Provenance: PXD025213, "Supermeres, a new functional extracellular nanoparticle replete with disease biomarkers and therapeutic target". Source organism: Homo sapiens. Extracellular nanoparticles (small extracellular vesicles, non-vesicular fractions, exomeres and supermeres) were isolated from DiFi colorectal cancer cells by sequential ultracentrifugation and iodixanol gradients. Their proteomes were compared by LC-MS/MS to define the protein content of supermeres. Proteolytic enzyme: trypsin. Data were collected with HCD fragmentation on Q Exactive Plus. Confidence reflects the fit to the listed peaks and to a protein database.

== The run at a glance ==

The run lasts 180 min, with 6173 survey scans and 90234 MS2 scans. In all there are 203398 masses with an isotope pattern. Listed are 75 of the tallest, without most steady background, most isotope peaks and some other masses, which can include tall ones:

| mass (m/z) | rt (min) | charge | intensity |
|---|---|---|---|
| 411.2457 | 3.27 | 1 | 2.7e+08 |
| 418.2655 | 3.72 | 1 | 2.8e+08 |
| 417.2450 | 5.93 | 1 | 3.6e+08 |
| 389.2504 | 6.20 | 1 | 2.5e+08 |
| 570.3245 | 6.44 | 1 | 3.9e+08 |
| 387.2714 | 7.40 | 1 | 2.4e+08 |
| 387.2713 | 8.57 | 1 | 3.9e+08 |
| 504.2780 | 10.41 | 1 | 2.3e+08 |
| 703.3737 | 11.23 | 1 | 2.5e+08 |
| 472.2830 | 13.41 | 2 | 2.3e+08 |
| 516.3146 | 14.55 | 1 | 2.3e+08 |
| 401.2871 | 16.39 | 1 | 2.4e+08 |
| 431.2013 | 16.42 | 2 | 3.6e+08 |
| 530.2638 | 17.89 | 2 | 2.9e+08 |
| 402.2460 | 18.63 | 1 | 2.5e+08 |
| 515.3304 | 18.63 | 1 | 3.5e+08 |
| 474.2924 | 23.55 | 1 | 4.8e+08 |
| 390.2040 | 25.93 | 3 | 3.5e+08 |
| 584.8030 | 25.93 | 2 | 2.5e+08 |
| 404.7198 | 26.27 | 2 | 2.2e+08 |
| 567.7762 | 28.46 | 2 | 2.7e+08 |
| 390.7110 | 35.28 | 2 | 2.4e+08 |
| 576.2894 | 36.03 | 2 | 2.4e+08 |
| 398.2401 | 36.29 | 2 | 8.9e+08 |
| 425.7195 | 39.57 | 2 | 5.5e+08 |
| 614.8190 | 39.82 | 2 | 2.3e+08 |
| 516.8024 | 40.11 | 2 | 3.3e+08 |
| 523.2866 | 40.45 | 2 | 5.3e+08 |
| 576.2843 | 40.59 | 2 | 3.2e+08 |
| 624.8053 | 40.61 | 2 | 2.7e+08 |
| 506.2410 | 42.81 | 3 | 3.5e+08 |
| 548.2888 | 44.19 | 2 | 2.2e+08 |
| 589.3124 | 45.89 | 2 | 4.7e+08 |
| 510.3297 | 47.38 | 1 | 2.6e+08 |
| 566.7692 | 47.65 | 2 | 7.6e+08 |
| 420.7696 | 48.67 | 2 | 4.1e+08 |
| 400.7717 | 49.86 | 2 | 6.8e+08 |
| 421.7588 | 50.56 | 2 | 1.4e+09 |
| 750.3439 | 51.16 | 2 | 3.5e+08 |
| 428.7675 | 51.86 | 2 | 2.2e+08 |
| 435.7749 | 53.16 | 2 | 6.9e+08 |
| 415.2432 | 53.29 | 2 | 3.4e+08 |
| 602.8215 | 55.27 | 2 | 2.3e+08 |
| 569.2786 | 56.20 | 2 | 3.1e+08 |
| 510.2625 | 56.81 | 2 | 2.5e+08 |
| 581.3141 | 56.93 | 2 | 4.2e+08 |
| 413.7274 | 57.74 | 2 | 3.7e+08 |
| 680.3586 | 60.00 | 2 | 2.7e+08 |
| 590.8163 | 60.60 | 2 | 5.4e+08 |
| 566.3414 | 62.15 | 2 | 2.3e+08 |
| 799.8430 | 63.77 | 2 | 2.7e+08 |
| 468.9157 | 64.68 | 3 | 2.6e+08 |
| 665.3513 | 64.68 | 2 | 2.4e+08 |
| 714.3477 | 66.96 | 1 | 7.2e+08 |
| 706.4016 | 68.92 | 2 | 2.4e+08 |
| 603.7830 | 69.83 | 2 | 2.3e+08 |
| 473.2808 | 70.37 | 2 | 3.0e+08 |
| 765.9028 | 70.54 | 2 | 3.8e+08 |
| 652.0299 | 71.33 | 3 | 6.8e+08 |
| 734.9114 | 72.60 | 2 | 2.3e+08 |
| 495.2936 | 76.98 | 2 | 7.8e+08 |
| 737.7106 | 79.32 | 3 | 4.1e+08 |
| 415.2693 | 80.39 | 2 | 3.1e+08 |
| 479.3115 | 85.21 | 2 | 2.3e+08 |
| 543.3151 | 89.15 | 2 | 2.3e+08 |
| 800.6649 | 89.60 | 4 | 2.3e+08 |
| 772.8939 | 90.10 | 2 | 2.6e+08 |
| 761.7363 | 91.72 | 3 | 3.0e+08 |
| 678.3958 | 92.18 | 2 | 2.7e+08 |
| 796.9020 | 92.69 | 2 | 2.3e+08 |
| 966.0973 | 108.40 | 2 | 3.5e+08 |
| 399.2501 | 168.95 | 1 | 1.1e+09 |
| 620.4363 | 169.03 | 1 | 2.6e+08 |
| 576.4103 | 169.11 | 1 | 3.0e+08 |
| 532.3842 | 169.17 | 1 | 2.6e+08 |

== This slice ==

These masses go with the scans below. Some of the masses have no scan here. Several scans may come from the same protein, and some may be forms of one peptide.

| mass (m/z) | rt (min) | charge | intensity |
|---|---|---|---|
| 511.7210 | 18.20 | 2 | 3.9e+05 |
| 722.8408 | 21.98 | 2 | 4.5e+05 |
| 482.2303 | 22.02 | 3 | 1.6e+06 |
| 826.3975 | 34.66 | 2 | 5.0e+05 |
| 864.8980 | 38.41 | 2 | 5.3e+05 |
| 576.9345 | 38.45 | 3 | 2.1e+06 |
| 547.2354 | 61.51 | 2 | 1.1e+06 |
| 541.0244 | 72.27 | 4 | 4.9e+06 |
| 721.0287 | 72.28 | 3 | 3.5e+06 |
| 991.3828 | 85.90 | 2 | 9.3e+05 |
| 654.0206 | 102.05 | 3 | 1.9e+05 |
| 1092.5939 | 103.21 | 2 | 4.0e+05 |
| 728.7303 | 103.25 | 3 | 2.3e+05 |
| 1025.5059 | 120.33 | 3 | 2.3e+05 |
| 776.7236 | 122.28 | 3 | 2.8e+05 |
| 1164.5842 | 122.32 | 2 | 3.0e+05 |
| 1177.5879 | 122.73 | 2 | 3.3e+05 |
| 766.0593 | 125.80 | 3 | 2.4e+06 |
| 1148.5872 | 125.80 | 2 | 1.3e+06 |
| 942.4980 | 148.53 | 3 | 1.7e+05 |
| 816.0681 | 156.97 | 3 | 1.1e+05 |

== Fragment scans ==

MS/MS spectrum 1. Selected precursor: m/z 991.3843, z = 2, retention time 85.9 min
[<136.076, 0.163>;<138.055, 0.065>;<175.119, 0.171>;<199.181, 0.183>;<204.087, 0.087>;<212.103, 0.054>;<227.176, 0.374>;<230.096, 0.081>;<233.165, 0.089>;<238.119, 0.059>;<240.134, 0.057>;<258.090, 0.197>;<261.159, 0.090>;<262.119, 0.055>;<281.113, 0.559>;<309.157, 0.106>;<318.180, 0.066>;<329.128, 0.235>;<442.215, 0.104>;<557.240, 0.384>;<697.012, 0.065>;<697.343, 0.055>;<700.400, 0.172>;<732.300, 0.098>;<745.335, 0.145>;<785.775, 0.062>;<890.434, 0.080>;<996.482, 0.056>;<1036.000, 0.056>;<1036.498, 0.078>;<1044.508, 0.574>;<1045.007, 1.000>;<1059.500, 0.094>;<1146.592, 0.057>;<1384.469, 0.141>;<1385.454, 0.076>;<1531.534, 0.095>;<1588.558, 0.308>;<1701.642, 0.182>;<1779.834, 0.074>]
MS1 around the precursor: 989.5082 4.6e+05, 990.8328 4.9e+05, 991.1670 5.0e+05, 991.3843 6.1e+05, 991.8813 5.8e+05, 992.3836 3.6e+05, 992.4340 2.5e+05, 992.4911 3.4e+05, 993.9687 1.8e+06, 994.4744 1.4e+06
First choice: KEESEESDDDM(diox)GFGLFD (prob. 35%)
Source protein: Large ribosomal subunit protein P2 (RPLP2, P05387) (or a close relative), if the peptide is right
Ion assignments: 240.13 = b2-H2O, 262.12 = internal GFG, 281.11 = y2, 318.18 = internal FGL, 732.30 = b6, 785.78 = b14-H2O++, 1384.47 = b12, 1531.53 = b13, 1588.56 = b14, 1701.64 = b15

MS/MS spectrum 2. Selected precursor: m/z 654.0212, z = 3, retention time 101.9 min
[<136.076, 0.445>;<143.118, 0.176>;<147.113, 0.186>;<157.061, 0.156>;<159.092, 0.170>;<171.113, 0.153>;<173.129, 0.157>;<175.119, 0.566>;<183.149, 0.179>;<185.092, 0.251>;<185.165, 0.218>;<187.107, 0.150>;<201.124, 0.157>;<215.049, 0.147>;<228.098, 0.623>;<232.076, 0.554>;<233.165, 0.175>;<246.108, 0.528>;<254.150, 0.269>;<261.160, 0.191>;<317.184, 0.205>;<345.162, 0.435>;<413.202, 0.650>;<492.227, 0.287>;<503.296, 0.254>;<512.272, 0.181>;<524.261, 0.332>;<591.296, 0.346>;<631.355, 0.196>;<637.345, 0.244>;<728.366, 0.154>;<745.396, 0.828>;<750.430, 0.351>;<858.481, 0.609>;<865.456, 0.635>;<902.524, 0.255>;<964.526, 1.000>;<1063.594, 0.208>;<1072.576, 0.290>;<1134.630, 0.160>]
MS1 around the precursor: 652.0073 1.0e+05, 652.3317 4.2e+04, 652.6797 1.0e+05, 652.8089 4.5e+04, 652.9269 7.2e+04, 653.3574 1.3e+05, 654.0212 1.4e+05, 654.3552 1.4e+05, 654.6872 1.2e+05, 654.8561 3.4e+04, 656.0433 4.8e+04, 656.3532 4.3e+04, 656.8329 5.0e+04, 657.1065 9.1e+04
First choice: AC(cam)LFVPSIDVLNQNTLR (prob. 99%)
Source protein: Exostosin-2 (EXT2, Q93063)
Ion assignments: 175.12 = y1, 232.08 = b2, 345.16 = b3, 413.20 = internal PSID, 492.23 = b4, 503.30 = y4, 512.27 = internal PSIDV, 591.30 = b5, 631.36 = y5, 728.37 = y6-NH3, 745.40 = y6, 858.48 = y7, 1072.58 = y9

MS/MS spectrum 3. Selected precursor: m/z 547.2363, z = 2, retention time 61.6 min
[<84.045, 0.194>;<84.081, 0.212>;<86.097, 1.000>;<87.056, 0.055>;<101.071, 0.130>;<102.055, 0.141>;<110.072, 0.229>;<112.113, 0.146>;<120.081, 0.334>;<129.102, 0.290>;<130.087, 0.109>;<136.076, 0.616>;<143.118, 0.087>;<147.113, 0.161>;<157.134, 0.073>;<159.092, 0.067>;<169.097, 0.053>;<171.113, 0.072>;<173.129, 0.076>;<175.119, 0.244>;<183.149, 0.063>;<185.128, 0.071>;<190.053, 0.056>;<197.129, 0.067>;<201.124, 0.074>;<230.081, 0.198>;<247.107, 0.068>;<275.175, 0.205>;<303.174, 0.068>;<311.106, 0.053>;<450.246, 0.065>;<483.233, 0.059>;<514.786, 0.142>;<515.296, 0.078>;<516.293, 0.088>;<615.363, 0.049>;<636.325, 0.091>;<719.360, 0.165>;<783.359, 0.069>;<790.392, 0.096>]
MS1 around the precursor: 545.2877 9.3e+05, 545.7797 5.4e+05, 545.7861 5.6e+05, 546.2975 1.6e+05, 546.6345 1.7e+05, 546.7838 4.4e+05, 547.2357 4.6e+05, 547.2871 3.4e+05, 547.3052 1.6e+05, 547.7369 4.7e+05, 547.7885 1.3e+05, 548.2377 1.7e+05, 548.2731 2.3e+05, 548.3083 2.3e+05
First choice: YM(ox)M(ox)WFQR (prob. 99%)
Source protein: CCR4-NOT transcription complex subunit 3 (CNOT3, O75175)
Ion assignments: 84.05 = Q-NH3 immonium, 101.07 = Q immonium, 120.08 = F immonium, 136.08 = Y immonium, 159.09 = W immonium, 175.12 = y1, 247.11 = b2-CH4SO, 303.17 = y2, 311.11 = b2, 450.25 = y3, 636.33 = y4, 719.36 = y5-CH4SO, 783.36 = y5

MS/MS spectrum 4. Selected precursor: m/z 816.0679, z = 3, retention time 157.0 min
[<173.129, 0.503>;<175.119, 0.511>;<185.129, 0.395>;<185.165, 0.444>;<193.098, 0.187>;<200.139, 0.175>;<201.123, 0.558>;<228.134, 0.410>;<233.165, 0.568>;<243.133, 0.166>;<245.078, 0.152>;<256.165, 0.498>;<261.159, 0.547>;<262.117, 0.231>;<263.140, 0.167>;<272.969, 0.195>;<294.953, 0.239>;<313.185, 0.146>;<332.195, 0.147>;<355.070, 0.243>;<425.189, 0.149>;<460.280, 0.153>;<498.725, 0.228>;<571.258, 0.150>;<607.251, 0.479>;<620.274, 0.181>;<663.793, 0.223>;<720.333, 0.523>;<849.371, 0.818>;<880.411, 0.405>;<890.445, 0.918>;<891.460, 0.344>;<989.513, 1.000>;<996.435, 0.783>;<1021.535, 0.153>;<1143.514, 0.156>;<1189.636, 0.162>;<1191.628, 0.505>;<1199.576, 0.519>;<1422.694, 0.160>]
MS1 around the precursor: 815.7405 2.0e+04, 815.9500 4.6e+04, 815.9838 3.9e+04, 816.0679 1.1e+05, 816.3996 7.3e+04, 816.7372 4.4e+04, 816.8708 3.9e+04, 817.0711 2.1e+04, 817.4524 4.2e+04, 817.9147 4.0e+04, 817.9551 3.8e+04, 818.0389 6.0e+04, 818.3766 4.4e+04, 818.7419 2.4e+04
First choice: no reliable match

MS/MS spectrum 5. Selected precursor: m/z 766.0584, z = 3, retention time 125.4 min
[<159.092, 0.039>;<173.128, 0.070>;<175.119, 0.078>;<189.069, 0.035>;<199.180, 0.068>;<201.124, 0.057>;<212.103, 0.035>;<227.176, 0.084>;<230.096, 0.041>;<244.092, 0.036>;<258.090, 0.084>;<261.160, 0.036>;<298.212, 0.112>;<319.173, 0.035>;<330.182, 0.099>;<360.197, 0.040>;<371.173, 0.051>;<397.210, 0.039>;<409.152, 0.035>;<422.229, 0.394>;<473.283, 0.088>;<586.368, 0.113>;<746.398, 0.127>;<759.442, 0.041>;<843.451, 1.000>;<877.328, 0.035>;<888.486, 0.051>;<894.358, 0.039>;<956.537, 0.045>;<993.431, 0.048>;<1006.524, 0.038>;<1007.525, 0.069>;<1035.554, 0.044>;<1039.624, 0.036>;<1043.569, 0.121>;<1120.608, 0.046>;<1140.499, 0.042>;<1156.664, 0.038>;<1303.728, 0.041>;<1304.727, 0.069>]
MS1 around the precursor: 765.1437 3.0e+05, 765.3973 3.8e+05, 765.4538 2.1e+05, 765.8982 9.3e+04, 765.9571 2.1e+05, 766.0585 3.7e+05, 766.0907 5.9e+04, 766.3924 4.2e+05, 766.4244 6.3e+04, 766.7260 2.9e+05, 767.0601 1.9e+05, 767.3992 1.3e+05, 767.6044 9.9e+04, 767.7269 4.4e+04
First choice: GMYGIENEVFLSLPC(cam)ILNAR (prob. 99%)
Source protein: L-lactate dehydrogenase B chain (LDHB, P07195)
Ion assignments: 173.13 = internal LS-CO, 175.12 = y1, 189.07 = b2, 199.18 = internal IL-CO, 201.12 = internal LS, 227.18 = internal IL, 230.10 = internal PC(cam)-CO, 244.09 = internal EN, 258.09 = internal PC(cam), 261.16 = internal FL, 360.20 = y3, 371.17 = internal LPC(cam), 409.15 = b4, 422.23 = y7++, 473.28 = y4, 586.37 = y5, 746.40 = y6, 843.45 = y7, 877.33 = b8-NH3, 894.36 = b8, 956.54 = y8, 993.43 = b9, 1043.57 = y9, 1140.50 = b10, 1156.66 = y10, 1303.73 = y11

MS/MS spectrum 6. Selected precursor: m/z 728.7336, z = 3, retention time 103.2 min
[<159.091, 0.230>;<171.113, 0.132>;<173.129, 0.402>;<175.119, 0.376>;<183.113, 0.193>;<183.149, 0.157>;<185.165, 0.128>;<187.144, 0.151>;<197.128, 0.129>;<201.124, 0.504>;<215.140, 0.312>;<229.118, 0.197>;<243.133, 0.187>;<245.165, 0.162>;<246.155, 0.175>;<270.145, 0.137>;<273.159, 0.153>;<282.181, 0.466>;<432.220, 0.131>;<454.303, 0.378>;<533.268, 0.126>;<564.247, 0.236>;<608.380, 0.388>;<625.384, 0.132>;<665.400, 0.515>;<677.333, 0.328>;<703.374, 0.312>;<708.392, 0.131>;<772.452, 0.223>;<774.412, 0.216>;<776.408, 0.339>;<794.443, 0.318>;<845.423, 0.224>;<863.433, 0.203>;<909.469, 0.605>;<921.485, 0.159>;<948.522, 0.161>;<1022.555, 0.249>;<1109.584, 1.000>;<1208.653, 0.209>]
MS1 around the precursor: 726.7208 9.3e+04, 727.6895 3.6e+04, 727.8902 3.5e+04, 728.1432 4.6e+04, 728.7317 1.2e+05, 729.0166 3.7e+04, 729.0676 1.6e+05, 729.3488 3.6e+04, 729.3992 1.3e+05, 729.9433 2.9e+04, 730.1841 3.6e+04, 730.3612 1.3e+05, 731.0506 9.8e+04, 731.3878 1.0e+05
First choice: LSVPATFM(ox)LVSLDEGPGPPIK (prob. 90%)
Source protein: Ubiquitin carboxyl-terminal hydrolase 9X (USP9X, Q93008)
Ion assignments: 173.13 = a2, 183.11 = b2-H2O, 197.13 = internal VP, 201.12 = b2, 229.12 = internal LD, 270.15 = internal PAT, 282.18 = b3-H2O, 454.30 = y4, 564.25 = internal PATFM(ox), 608.38 = y6, 665.40 = y7, 677.33 = internal PATFM(ox)L, 794.44 = y8, 845.42 = b8-H2O, 863.43 = b8, 909.47 = y9, 1022.56 = y10, 1109.58 = y11, 1208.65 = y12

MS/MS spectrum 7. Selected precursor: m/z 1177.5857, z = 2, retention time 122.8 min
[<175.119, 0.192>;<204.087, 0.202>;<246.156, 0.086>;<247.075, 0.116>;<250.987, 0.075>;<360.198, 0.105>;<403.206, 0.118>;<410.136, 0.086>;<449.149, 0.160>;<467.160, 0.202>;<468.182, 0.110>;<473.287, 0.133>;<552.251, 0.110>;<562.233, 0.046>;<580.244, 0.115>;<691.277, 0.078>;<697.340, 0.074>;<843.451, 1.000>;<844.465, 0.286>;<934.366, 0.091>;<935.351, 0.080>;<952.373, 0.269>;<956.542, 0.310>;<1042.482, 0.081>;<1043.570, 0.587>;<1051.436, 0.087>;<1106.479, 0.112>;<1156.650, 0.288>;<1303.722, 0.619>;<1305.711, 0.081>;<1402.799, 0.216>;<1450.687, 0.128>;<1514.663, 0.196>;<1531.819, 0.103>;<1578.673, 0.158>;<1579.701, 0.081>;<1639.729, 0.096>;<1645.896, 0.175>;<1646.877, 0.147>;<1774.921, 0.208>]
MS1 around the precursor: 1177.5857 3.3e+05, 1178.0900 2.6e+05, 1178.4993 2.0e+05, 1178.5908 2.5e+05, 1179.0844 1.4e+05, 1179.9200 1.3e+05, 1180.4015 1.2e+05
Compared with scan 5, the neutral mass is about 58.00 Da heavier. Recurring here: that scan's y1, y3, y4, y7, y8, y9, y10 and y11. Moved by the same mass: that scan's b2 to 247.08, b4 to 467.16, b8 to 952.37, b9 to 1051.44.
First choice: (ac)-GM(ox)YGIENEVFLSLPC(cam)ILNAR (prob. 55%)
Source protein: L-lactate dehydrogenase B chain (LDHB, P07195), if the peptide is right
Ion assignments: 175.12 = y1, 246.16 = y2, 247.08 = b2, 360.20 = y3, 410.14 = b3, 449.15 = b4-H2O, 467.16 = b4, 473.29 = y4, 552.25 = a5, 562.23 = b5-H2O, 580.24 = b5, 691.28 = b6-H2O, 843.45 = y7, 934.37 = b8-H2O, 935.35 = b8-NH3, 952.37 = b8, 956.54 = y8, 1043.57 = y9, 1051.44 = b9, 1156.65 = y10, 1303.72 = y11, 1402.80 = y12, 1531.82 = y13, 1645.90 = y14, 1774.92 = y15

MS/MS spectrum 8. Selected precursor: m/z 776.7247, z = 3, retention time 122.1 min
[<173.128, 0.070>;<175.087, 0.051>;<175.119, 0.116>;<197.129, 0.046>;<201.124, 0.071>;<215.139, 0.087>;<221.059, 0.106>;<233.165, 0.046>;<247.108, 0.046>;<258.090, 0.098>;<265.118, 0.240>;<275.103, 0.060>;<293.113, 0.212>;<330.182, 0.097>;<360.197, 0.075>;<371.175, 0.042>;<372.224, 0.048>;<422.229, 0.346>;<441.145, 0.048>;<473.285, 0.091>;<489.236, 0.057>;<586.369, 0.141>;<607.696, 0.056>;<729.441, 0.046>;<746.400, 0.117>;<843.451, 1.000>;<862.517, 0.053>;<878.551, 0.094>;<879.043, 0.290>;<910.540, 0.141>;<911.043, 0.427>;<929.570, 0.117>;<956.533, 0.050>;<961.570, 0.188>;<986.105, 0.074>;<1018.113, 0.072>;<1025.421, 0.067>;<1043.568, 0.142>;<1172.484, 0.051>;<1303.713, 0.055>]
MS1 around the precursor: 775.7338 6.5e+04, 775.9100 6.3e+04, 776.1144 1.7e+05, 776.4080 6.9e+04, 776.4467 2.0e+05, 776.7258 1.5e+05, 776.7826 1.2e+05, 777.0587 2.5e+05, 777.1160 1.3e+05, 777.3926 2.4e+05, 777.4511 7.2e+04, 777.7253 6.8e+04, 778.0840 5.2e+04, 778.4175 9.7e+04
Compared with scan 5, the neutral mass is about 32.00 Da heavier. Recurring here: scan 5's y4, y5, y6, y7, y7++, y8, y9 and y11. Shifted by that mass: scan 5's b4 to 441.15, b9 to 1025.42, b10 to 1172.48.
First choice: GM(diox)YGIENEVFLSLPC(cam)ILNAR (prob. 85%)
Source protein: L-lactate dehydrogenase B chain (LDHB, P07195)
Ion assignments: 173.13 = internal LS-CO, 175.12 = y1, 201.12 = internal LS, 221.06 = b2, 258.09 = internal PC(cam), 360.20 = y3, 371.18 = internal LPC(cam), 422.23 = y7++, 441.15 = b4, 473.29 = y4, 586.37 = y5, 746.40 = y6, 843.45 = y7, 956.53 = y8, 1025.42 = b9, 1043.57 = y9, 1172.48 = b10, 1303.71 = y11

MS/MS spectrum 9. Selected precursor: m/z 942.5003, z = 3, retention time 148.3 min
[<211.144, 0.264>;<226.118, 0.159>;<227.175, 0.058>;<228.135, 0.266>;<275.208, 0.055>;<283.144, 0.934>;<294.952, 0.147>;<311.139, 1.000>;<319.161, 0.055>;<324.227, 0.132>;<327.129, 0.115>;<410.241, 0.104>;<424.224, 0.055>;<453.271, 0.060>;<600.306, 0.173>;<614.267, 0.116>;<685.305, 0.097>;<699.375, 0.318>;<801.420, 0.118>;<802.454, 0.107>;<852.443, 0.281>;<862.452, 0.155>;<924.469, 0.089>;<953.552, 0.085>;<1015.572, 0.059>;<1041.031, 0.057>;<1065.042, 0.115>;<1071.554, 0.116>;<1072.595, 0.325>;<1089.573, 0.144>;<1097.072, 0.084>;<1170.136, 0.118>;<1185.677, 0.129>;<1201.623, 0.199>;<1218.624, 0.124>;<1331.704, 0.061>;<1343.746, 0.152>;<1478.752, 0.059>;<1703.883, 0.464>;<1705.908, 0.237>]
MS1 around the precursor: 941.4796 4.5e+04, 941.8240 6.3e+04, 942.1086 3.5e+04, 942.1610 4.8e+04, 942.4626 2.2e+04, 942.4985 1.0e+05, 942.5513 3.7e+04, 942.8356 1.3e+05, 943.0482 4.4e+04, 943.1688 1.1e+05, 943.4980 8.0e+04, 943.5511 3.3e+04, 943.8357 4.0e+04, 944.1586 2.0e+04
First choice: YFLPIIEM(ox)VPQFLENLTDEELKK (prob. 90%)
Source protein: Ubiquitin carboxyl-terminal hydrolase 9X (USP9X, Q93008)
Ion assignments: 211.14 = internal LP, 226.12 = internal PQ, 227.18 = internal II, 228.14 = internal NL, 275.21 = y2, 283.14 = a2, 311.14 = b2, 324.23 = internal LPI, 424.22 = b3, 453.27 = internal PIIE, 600.31 = internal PIIEM(ox), 699.38 = internal PIIEM(ox)V, 801.42 = y20+++, 852.44 = y14++, 862.45 = y7, 1071.55 = y9-H2O, 1089.57 = y9, 1201.62 = y20++, 1218.62 = y10, 1331.70 = y11, 1478.75 = y12, 1703.88 = y14

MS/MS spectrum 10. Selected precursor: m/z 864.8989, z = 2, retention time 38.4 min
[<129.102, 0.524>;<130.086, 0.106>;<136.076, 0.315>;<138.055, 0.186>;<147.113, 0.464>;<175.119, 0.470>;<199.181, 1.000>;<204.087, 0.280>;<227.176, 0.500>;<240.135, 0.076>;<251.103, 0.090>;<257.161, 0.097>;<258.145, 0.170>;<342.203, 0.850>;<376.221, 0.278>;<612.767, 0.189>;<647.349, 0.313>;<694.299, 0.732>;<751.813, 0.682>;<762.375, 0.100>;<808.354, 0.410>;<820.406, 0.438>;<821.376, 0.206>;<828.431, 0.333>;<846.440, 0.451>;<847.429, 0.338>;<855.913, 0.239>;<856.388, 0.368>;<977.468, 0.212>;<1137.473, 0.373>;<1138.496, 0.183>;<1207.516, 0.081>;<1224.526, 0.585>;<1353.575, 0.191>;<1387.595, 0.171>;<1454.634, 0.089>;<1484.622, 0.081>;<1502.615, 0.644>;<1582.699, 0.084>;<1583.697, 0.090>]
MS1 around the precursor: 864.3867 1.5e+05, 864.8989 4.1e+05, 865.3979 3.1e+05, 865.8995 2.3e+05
First choice: ILDYSC(cam)SQDRDTQK (prob. 99%)
Source protein: Ubiquitin carboxyl-terminal hydrolase 9X (USP9X, Q93008)
Ion assignments: 129.10 = y1-H2O, 130.09 = y1-NH3, 136.08 = Y immonium, 147.11 = y1, 199.18 = a2, 227.18 = b2, 251.10 = internal YS, 257.16 = y2-H2O, 258.15 = y2-NH3, 342.20 = b3, 376.22 = y3, 612.77 = y10++, 647.35 = y5, 694.30 = y11++, 751.81 = y12++, 762.38 = y6, 808.35 = y13++, 856.39 = precursor-NH3++, 977.47 = y8, 1224.53 = y10, 1353.58 = b11, 1387.60 = y11, 1454.63 = b12, 1484.62 = y12-H2O, 1502.62 = y12

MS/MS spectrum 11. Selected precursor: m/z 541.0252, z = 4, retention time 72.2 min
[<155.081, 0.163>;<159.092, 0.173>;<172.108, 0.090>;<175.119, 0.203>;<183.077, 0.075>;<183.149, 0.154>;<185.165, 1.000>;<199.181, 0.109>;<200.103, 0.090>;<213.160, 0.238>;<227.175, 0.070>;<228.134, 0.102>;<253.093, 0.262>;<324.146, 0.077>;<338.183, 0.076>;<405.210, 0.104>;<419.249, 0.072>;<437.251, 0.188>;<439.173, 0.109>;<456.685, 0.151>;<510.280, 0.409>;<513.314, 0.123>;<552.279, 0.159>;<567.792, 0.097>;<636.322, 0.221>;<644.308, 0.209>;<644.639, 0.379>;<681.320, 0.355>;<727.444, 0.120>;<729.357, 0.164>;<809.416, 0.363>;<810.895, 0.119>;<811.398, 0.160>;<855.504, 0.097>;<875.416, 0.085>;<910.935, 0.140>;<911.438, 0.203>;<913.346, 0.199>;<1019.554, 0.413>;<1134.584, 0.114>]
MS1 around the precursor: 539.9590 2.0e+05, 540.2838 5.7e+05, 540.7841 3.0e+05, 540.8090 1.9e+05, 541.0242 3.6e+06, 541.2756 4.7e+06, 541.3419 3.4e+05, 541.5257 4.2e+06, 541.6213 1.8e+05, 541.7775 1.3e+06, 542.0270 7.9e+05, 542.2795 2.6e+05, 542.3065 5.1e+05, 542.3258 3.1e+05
First choice: LVQAEYWHDPIKEDVYR (prob. 99%)
Source protein: Palmitoyl-protein thioesterase 1 (PPT1, P50897)
Ion assignments: 159.09 = W immonium, 172.11 = internal QA-CO, 175.12 = y1, 185.17 = a2, 200.10 = internal QA, 213.16 = b2, 228.13 = internal VQ, 253.09 = internal HD, 324.15 = internal WH, 338.18 = y2, 405.21 = y6++, 437.25 = y3, 439.17 = internal WHD, 510.28 = y8++, 552.28 = y4, 567.79 = y9++, 636.32 = y10++, 681.32 = y5, 729.36 = y11++, 809.42 = y6, 810.90 = y12++, 811.40 = y12++ M+1, 875.42 = y13++, 910.94 = y14++, 911.44 = y14++ M+1, 1019.55 = y8, 1134.58 = y9

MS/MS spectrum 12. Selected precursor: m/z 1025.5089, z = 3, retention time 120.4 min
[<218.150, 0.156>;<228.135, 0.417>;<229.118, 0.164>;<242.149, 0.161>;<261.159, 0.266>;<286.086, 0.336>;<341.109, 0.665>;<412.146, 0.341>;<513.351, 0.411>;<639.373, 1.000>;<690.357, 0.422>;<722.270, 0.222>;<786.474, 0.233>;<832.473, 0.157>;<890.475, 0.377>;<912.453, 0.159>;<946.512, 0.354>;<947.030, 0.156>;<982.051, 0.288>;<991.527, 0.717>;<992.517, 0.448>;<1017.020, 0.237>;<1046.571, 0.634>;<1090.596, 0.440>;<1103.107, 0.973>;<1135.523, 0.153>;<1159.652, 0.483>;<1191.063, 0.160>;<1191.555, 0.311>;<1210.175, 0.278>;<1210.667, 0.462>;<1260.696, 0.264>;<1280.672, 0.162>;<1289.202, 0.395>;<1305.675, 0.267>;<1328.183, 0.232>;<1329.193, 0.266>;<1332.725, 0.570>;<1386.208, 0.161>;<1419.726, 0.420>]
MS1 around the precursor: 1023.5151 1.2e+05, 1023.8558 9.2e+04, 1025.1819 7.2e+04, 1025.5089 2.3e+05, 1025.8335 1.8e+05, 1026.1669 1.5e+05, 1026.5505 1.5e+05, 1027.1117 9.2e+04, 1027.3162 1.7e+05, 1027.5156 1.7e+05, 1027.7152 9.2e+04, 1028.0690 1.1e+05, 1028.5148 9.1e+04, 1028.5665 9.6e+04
First choice: TLM(ox)EDVENSFFLNVNSQVTTVC(cam)QALAK (prob. 90%)
Source protein: Palmitoyl-protein thioesterase 1 (PPT1, P50897)
Ion assignments: 218.15 = y2, 690.36 = y6, 890.48 = y8, 991.53 = y9, 1090.60 = y10, 1305.68 = y12, 1419.73 = y13

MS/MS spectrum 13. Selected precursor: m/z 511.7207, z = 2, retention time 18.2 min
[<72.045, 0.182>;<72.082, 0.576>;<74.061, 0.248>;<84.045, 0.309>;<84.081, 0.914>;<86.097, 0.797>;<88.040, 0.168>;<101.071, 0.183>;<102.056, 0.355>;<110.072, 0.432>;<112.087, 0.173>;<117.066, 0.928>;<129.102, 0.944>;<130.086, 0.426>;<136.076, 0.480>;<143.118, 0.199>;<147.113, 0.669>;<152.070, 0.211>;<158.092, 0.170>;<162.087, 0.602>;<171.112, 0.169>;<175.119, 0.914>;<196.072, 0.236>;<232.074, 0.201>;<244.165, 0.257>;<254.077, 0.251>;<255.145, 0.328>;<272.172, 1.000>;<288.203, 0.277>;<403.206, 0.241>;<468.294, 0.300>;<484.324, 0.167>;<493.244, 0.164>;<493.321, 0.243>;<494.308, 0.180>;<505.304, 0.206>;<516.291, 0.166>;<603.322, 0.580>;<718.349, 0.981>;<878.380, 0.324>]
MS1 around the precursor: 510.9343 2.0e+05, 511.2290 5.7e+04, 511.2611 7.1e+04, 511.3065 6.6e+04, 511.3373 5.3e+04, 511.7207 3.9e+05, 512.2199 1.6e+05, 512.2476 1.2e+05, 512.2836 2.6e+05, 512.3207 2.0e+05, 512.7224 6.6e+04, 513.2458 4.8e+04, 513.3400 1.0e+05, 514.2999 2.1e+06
First choice: (ac)-M(ox)DDSINNR (prob. 80%)
Source protein: Transcription factor E2F5 (E2F5, Q15329), if the peptide is right
Ion assignments: 86.10 = L/I immonium, 88.04 = D immonium, 112.09 = R-NH3 immonium, 158.09 = y1-NH3, 175.12 = y1, 403.21 = y3, 516.29 = y4, 603.32 = y5, 718.35 = y6

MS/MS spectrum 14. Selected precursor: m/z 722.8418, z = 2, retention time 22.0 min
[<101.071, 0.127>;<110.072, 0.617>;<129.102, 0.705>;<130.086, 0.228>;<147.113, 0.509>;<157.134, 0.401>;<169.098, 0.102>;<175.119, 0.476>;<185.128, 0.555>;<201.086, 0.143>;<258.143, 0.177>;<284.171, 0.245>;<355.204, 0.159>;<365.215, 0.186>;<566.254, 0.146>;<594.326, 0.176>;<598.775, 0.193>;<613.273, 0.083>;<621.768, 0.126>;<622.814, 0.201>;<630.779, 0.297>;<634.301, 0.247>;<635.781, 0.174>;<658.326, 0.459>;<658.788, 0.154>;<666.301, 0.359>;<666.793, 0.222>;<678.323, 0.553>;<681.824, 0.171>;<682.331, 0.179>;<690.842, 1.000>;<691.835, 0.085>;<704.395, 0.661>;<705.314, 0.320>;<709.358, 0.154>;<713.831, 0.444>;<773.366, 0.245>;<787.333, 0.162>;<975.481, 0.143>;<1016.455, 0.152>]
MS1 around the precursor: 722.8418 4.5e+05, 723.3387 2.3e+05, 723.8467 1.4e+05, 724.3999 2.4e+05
First choice: LAEDDKDGVM(ox)AHK (prob. 99%)
Source protein: Ubiquitin carboxyl-terminal hydrolase 9X (USP9X, Q93008) (or a close relative)
Ion assignments: 110.07 = H immonium, 129.10 = y1-H2O, 130.09 = y1-NH3, 147.11 = y1, 157.13 = a2, 185.13 = b2, 201.09 = internal AE, 284.17 = y2, 355.20 = y3, 566.25 = y10++, 598.78 = y11-CH4SO++, 621.77 = y11-H2O++, 630.78 = y11++, 634.30 = y12-CH4SO++, 658.33 = y6, 666.30 = y12++, 690.84 = precursor-CH4SO++, 709.36 = y7-CH4SO, 713.83 = precursor-H2O++, 773.37 = y7, 787.33 = b7

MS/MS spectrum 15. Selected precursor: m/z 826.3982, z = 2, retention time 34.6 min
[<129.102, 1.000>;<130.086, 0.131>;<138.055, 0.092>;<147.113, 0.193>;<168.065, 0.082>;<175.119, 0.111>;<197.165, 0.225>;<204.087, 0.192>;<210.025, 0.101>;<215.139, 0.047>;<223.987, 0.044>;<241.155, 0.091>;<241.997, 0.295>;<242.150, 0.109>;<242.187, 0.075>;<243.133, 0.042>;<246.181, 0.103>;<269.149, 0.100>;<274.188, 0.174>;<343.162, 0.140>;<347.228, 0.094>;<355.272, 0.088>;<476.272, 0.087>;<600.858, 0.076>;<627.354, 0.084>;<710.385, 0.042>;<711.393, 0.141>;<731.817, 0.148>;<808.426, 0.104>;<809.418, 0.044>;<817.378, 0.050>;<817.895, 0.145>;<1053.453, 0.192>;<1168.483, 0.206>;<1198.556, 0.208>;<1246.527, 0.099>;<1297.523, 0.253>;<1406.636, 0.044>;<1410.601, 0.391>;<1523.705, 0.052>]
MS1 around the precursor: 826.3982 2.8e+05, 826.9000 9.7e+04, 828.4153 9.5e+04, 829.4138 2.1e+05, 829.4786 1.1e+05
First choice: KIIEDC(cam)SNSEETVK (prob. 99%)
Source protein: Ubiquitin carboxyl-terminal hydrolase 9X (USP9X, Q93008)
Ion assignments: 129.10 = y1-H2O, 130.09 = y1-NH3, 147.11 = y1, 242.19 = b2, 246.18 = y2, 347.23 = y3, 355.27 = b3, 476.27 = y4, 817.38 = precursor-H2O++, 817.90 = precursor-NH3++, 1053.45 = y9, 1168.48 = y10, 1297.52 = y11, 1406.64 = b12, 1410.60 = y12, 1523.71 = y13

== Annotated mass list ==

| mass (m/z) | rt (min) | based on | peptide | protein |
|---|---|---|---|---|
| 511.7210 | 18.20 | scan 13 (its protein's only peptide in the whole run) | (ac)-M(ox)DDSINNR (uncertain) | E2F5, if the peptide is right (rests on one peptide) |
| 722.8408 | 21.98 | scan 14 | LAEDDKDGVM(ox)AHK | USP9X (or a close relative) |
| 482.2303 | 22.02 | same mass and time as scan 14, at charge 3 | LAEDDKDGVM(ox)AHK | USP9X (or a close relative) |
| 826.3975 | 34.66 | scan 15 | KIIEDC(cam)SNSEETVK | USP9X |
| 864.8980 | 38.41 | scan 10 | ILDYSC(cam)SQDRDTQK | USP9X |
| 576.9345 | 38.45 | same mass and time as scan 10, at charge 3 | ILDYSC(cam)SQDRDTQK | USP9X |
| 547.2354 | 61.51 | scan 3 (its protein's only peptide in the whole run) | YM(ox)M(ox)WFQR | CNOT3 (rests on one peptide) |
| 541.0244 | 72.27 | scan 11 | LVQAEYWHDPIKEDVYR | PPT1 |
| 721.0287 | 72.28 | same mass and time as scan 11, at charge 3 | LVQAEYWHDPIKEDVYR | PPT1 |
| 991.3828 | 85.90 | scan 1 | KEESEESDDDM(diox)GFGLFD (only a guess) | RPLP2 (or a close relative), if the peptide is right |
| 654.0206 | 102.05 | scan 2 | AC(cam)LFVPSIDVLNQNTLR | EXT2 |
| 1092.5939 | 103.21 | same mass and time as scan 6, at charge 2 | LSVPATFM(ox)LVSLDEGPGPPIK | USP9X |
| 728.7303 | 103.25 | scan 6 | LSVPATFM(ox)LVSLDEGPGPPIK | USP9X |
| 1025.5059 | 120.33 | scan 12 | TLM(ox)EDVENSFFLNVNSQVTTVC(cam)QALAK | PPT1 |
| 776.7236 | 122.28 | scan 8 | GM(diox)YGIENEVFLSLPC(cam)ILNAR | LDHB |
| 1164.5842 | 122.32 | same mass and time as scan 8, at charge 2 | GM(diox)YGIENEVFLSLPC(cam)ILNAR | LDHB |
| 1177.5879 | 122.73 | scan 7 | (ac)-GM(ox)YGIENEVFLSLPC(cam)ILNAR (uncertain) | LDHB, if the peptide is right |
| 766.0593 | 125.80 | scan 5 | GMYGIENEVFLSLPC(cam)ILNAR | LDHB |
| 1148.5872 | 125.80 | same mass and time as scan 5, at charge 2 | GMYGIENEVFLSLPC(cam)ILNAR | LDHB |
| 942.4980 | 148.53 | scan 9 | YFLPIIEM(ox)VPQFLENLTDEELKK | USP9X |
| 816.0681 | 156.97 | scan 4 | no label | - |

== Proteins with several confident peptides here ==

- Scans 6, 9, 10, 14 and 15: 5 peptides of Ubiquitin carboxyl-terminal hydrolase 9X (USP9X, Q93008). These scans cover residues 274-296, 494-506, 535-548, 2199-2219 and 2288-2301 of its 2554 residues. 1 of the peptides could also come from a close relative.
- Scans 11 and 12: 2 peptides of Palmitoyl-protein thioesterase 1 (PPT1, P50897). These scans cover residues 75-101 and 180-196 of its 306 residues.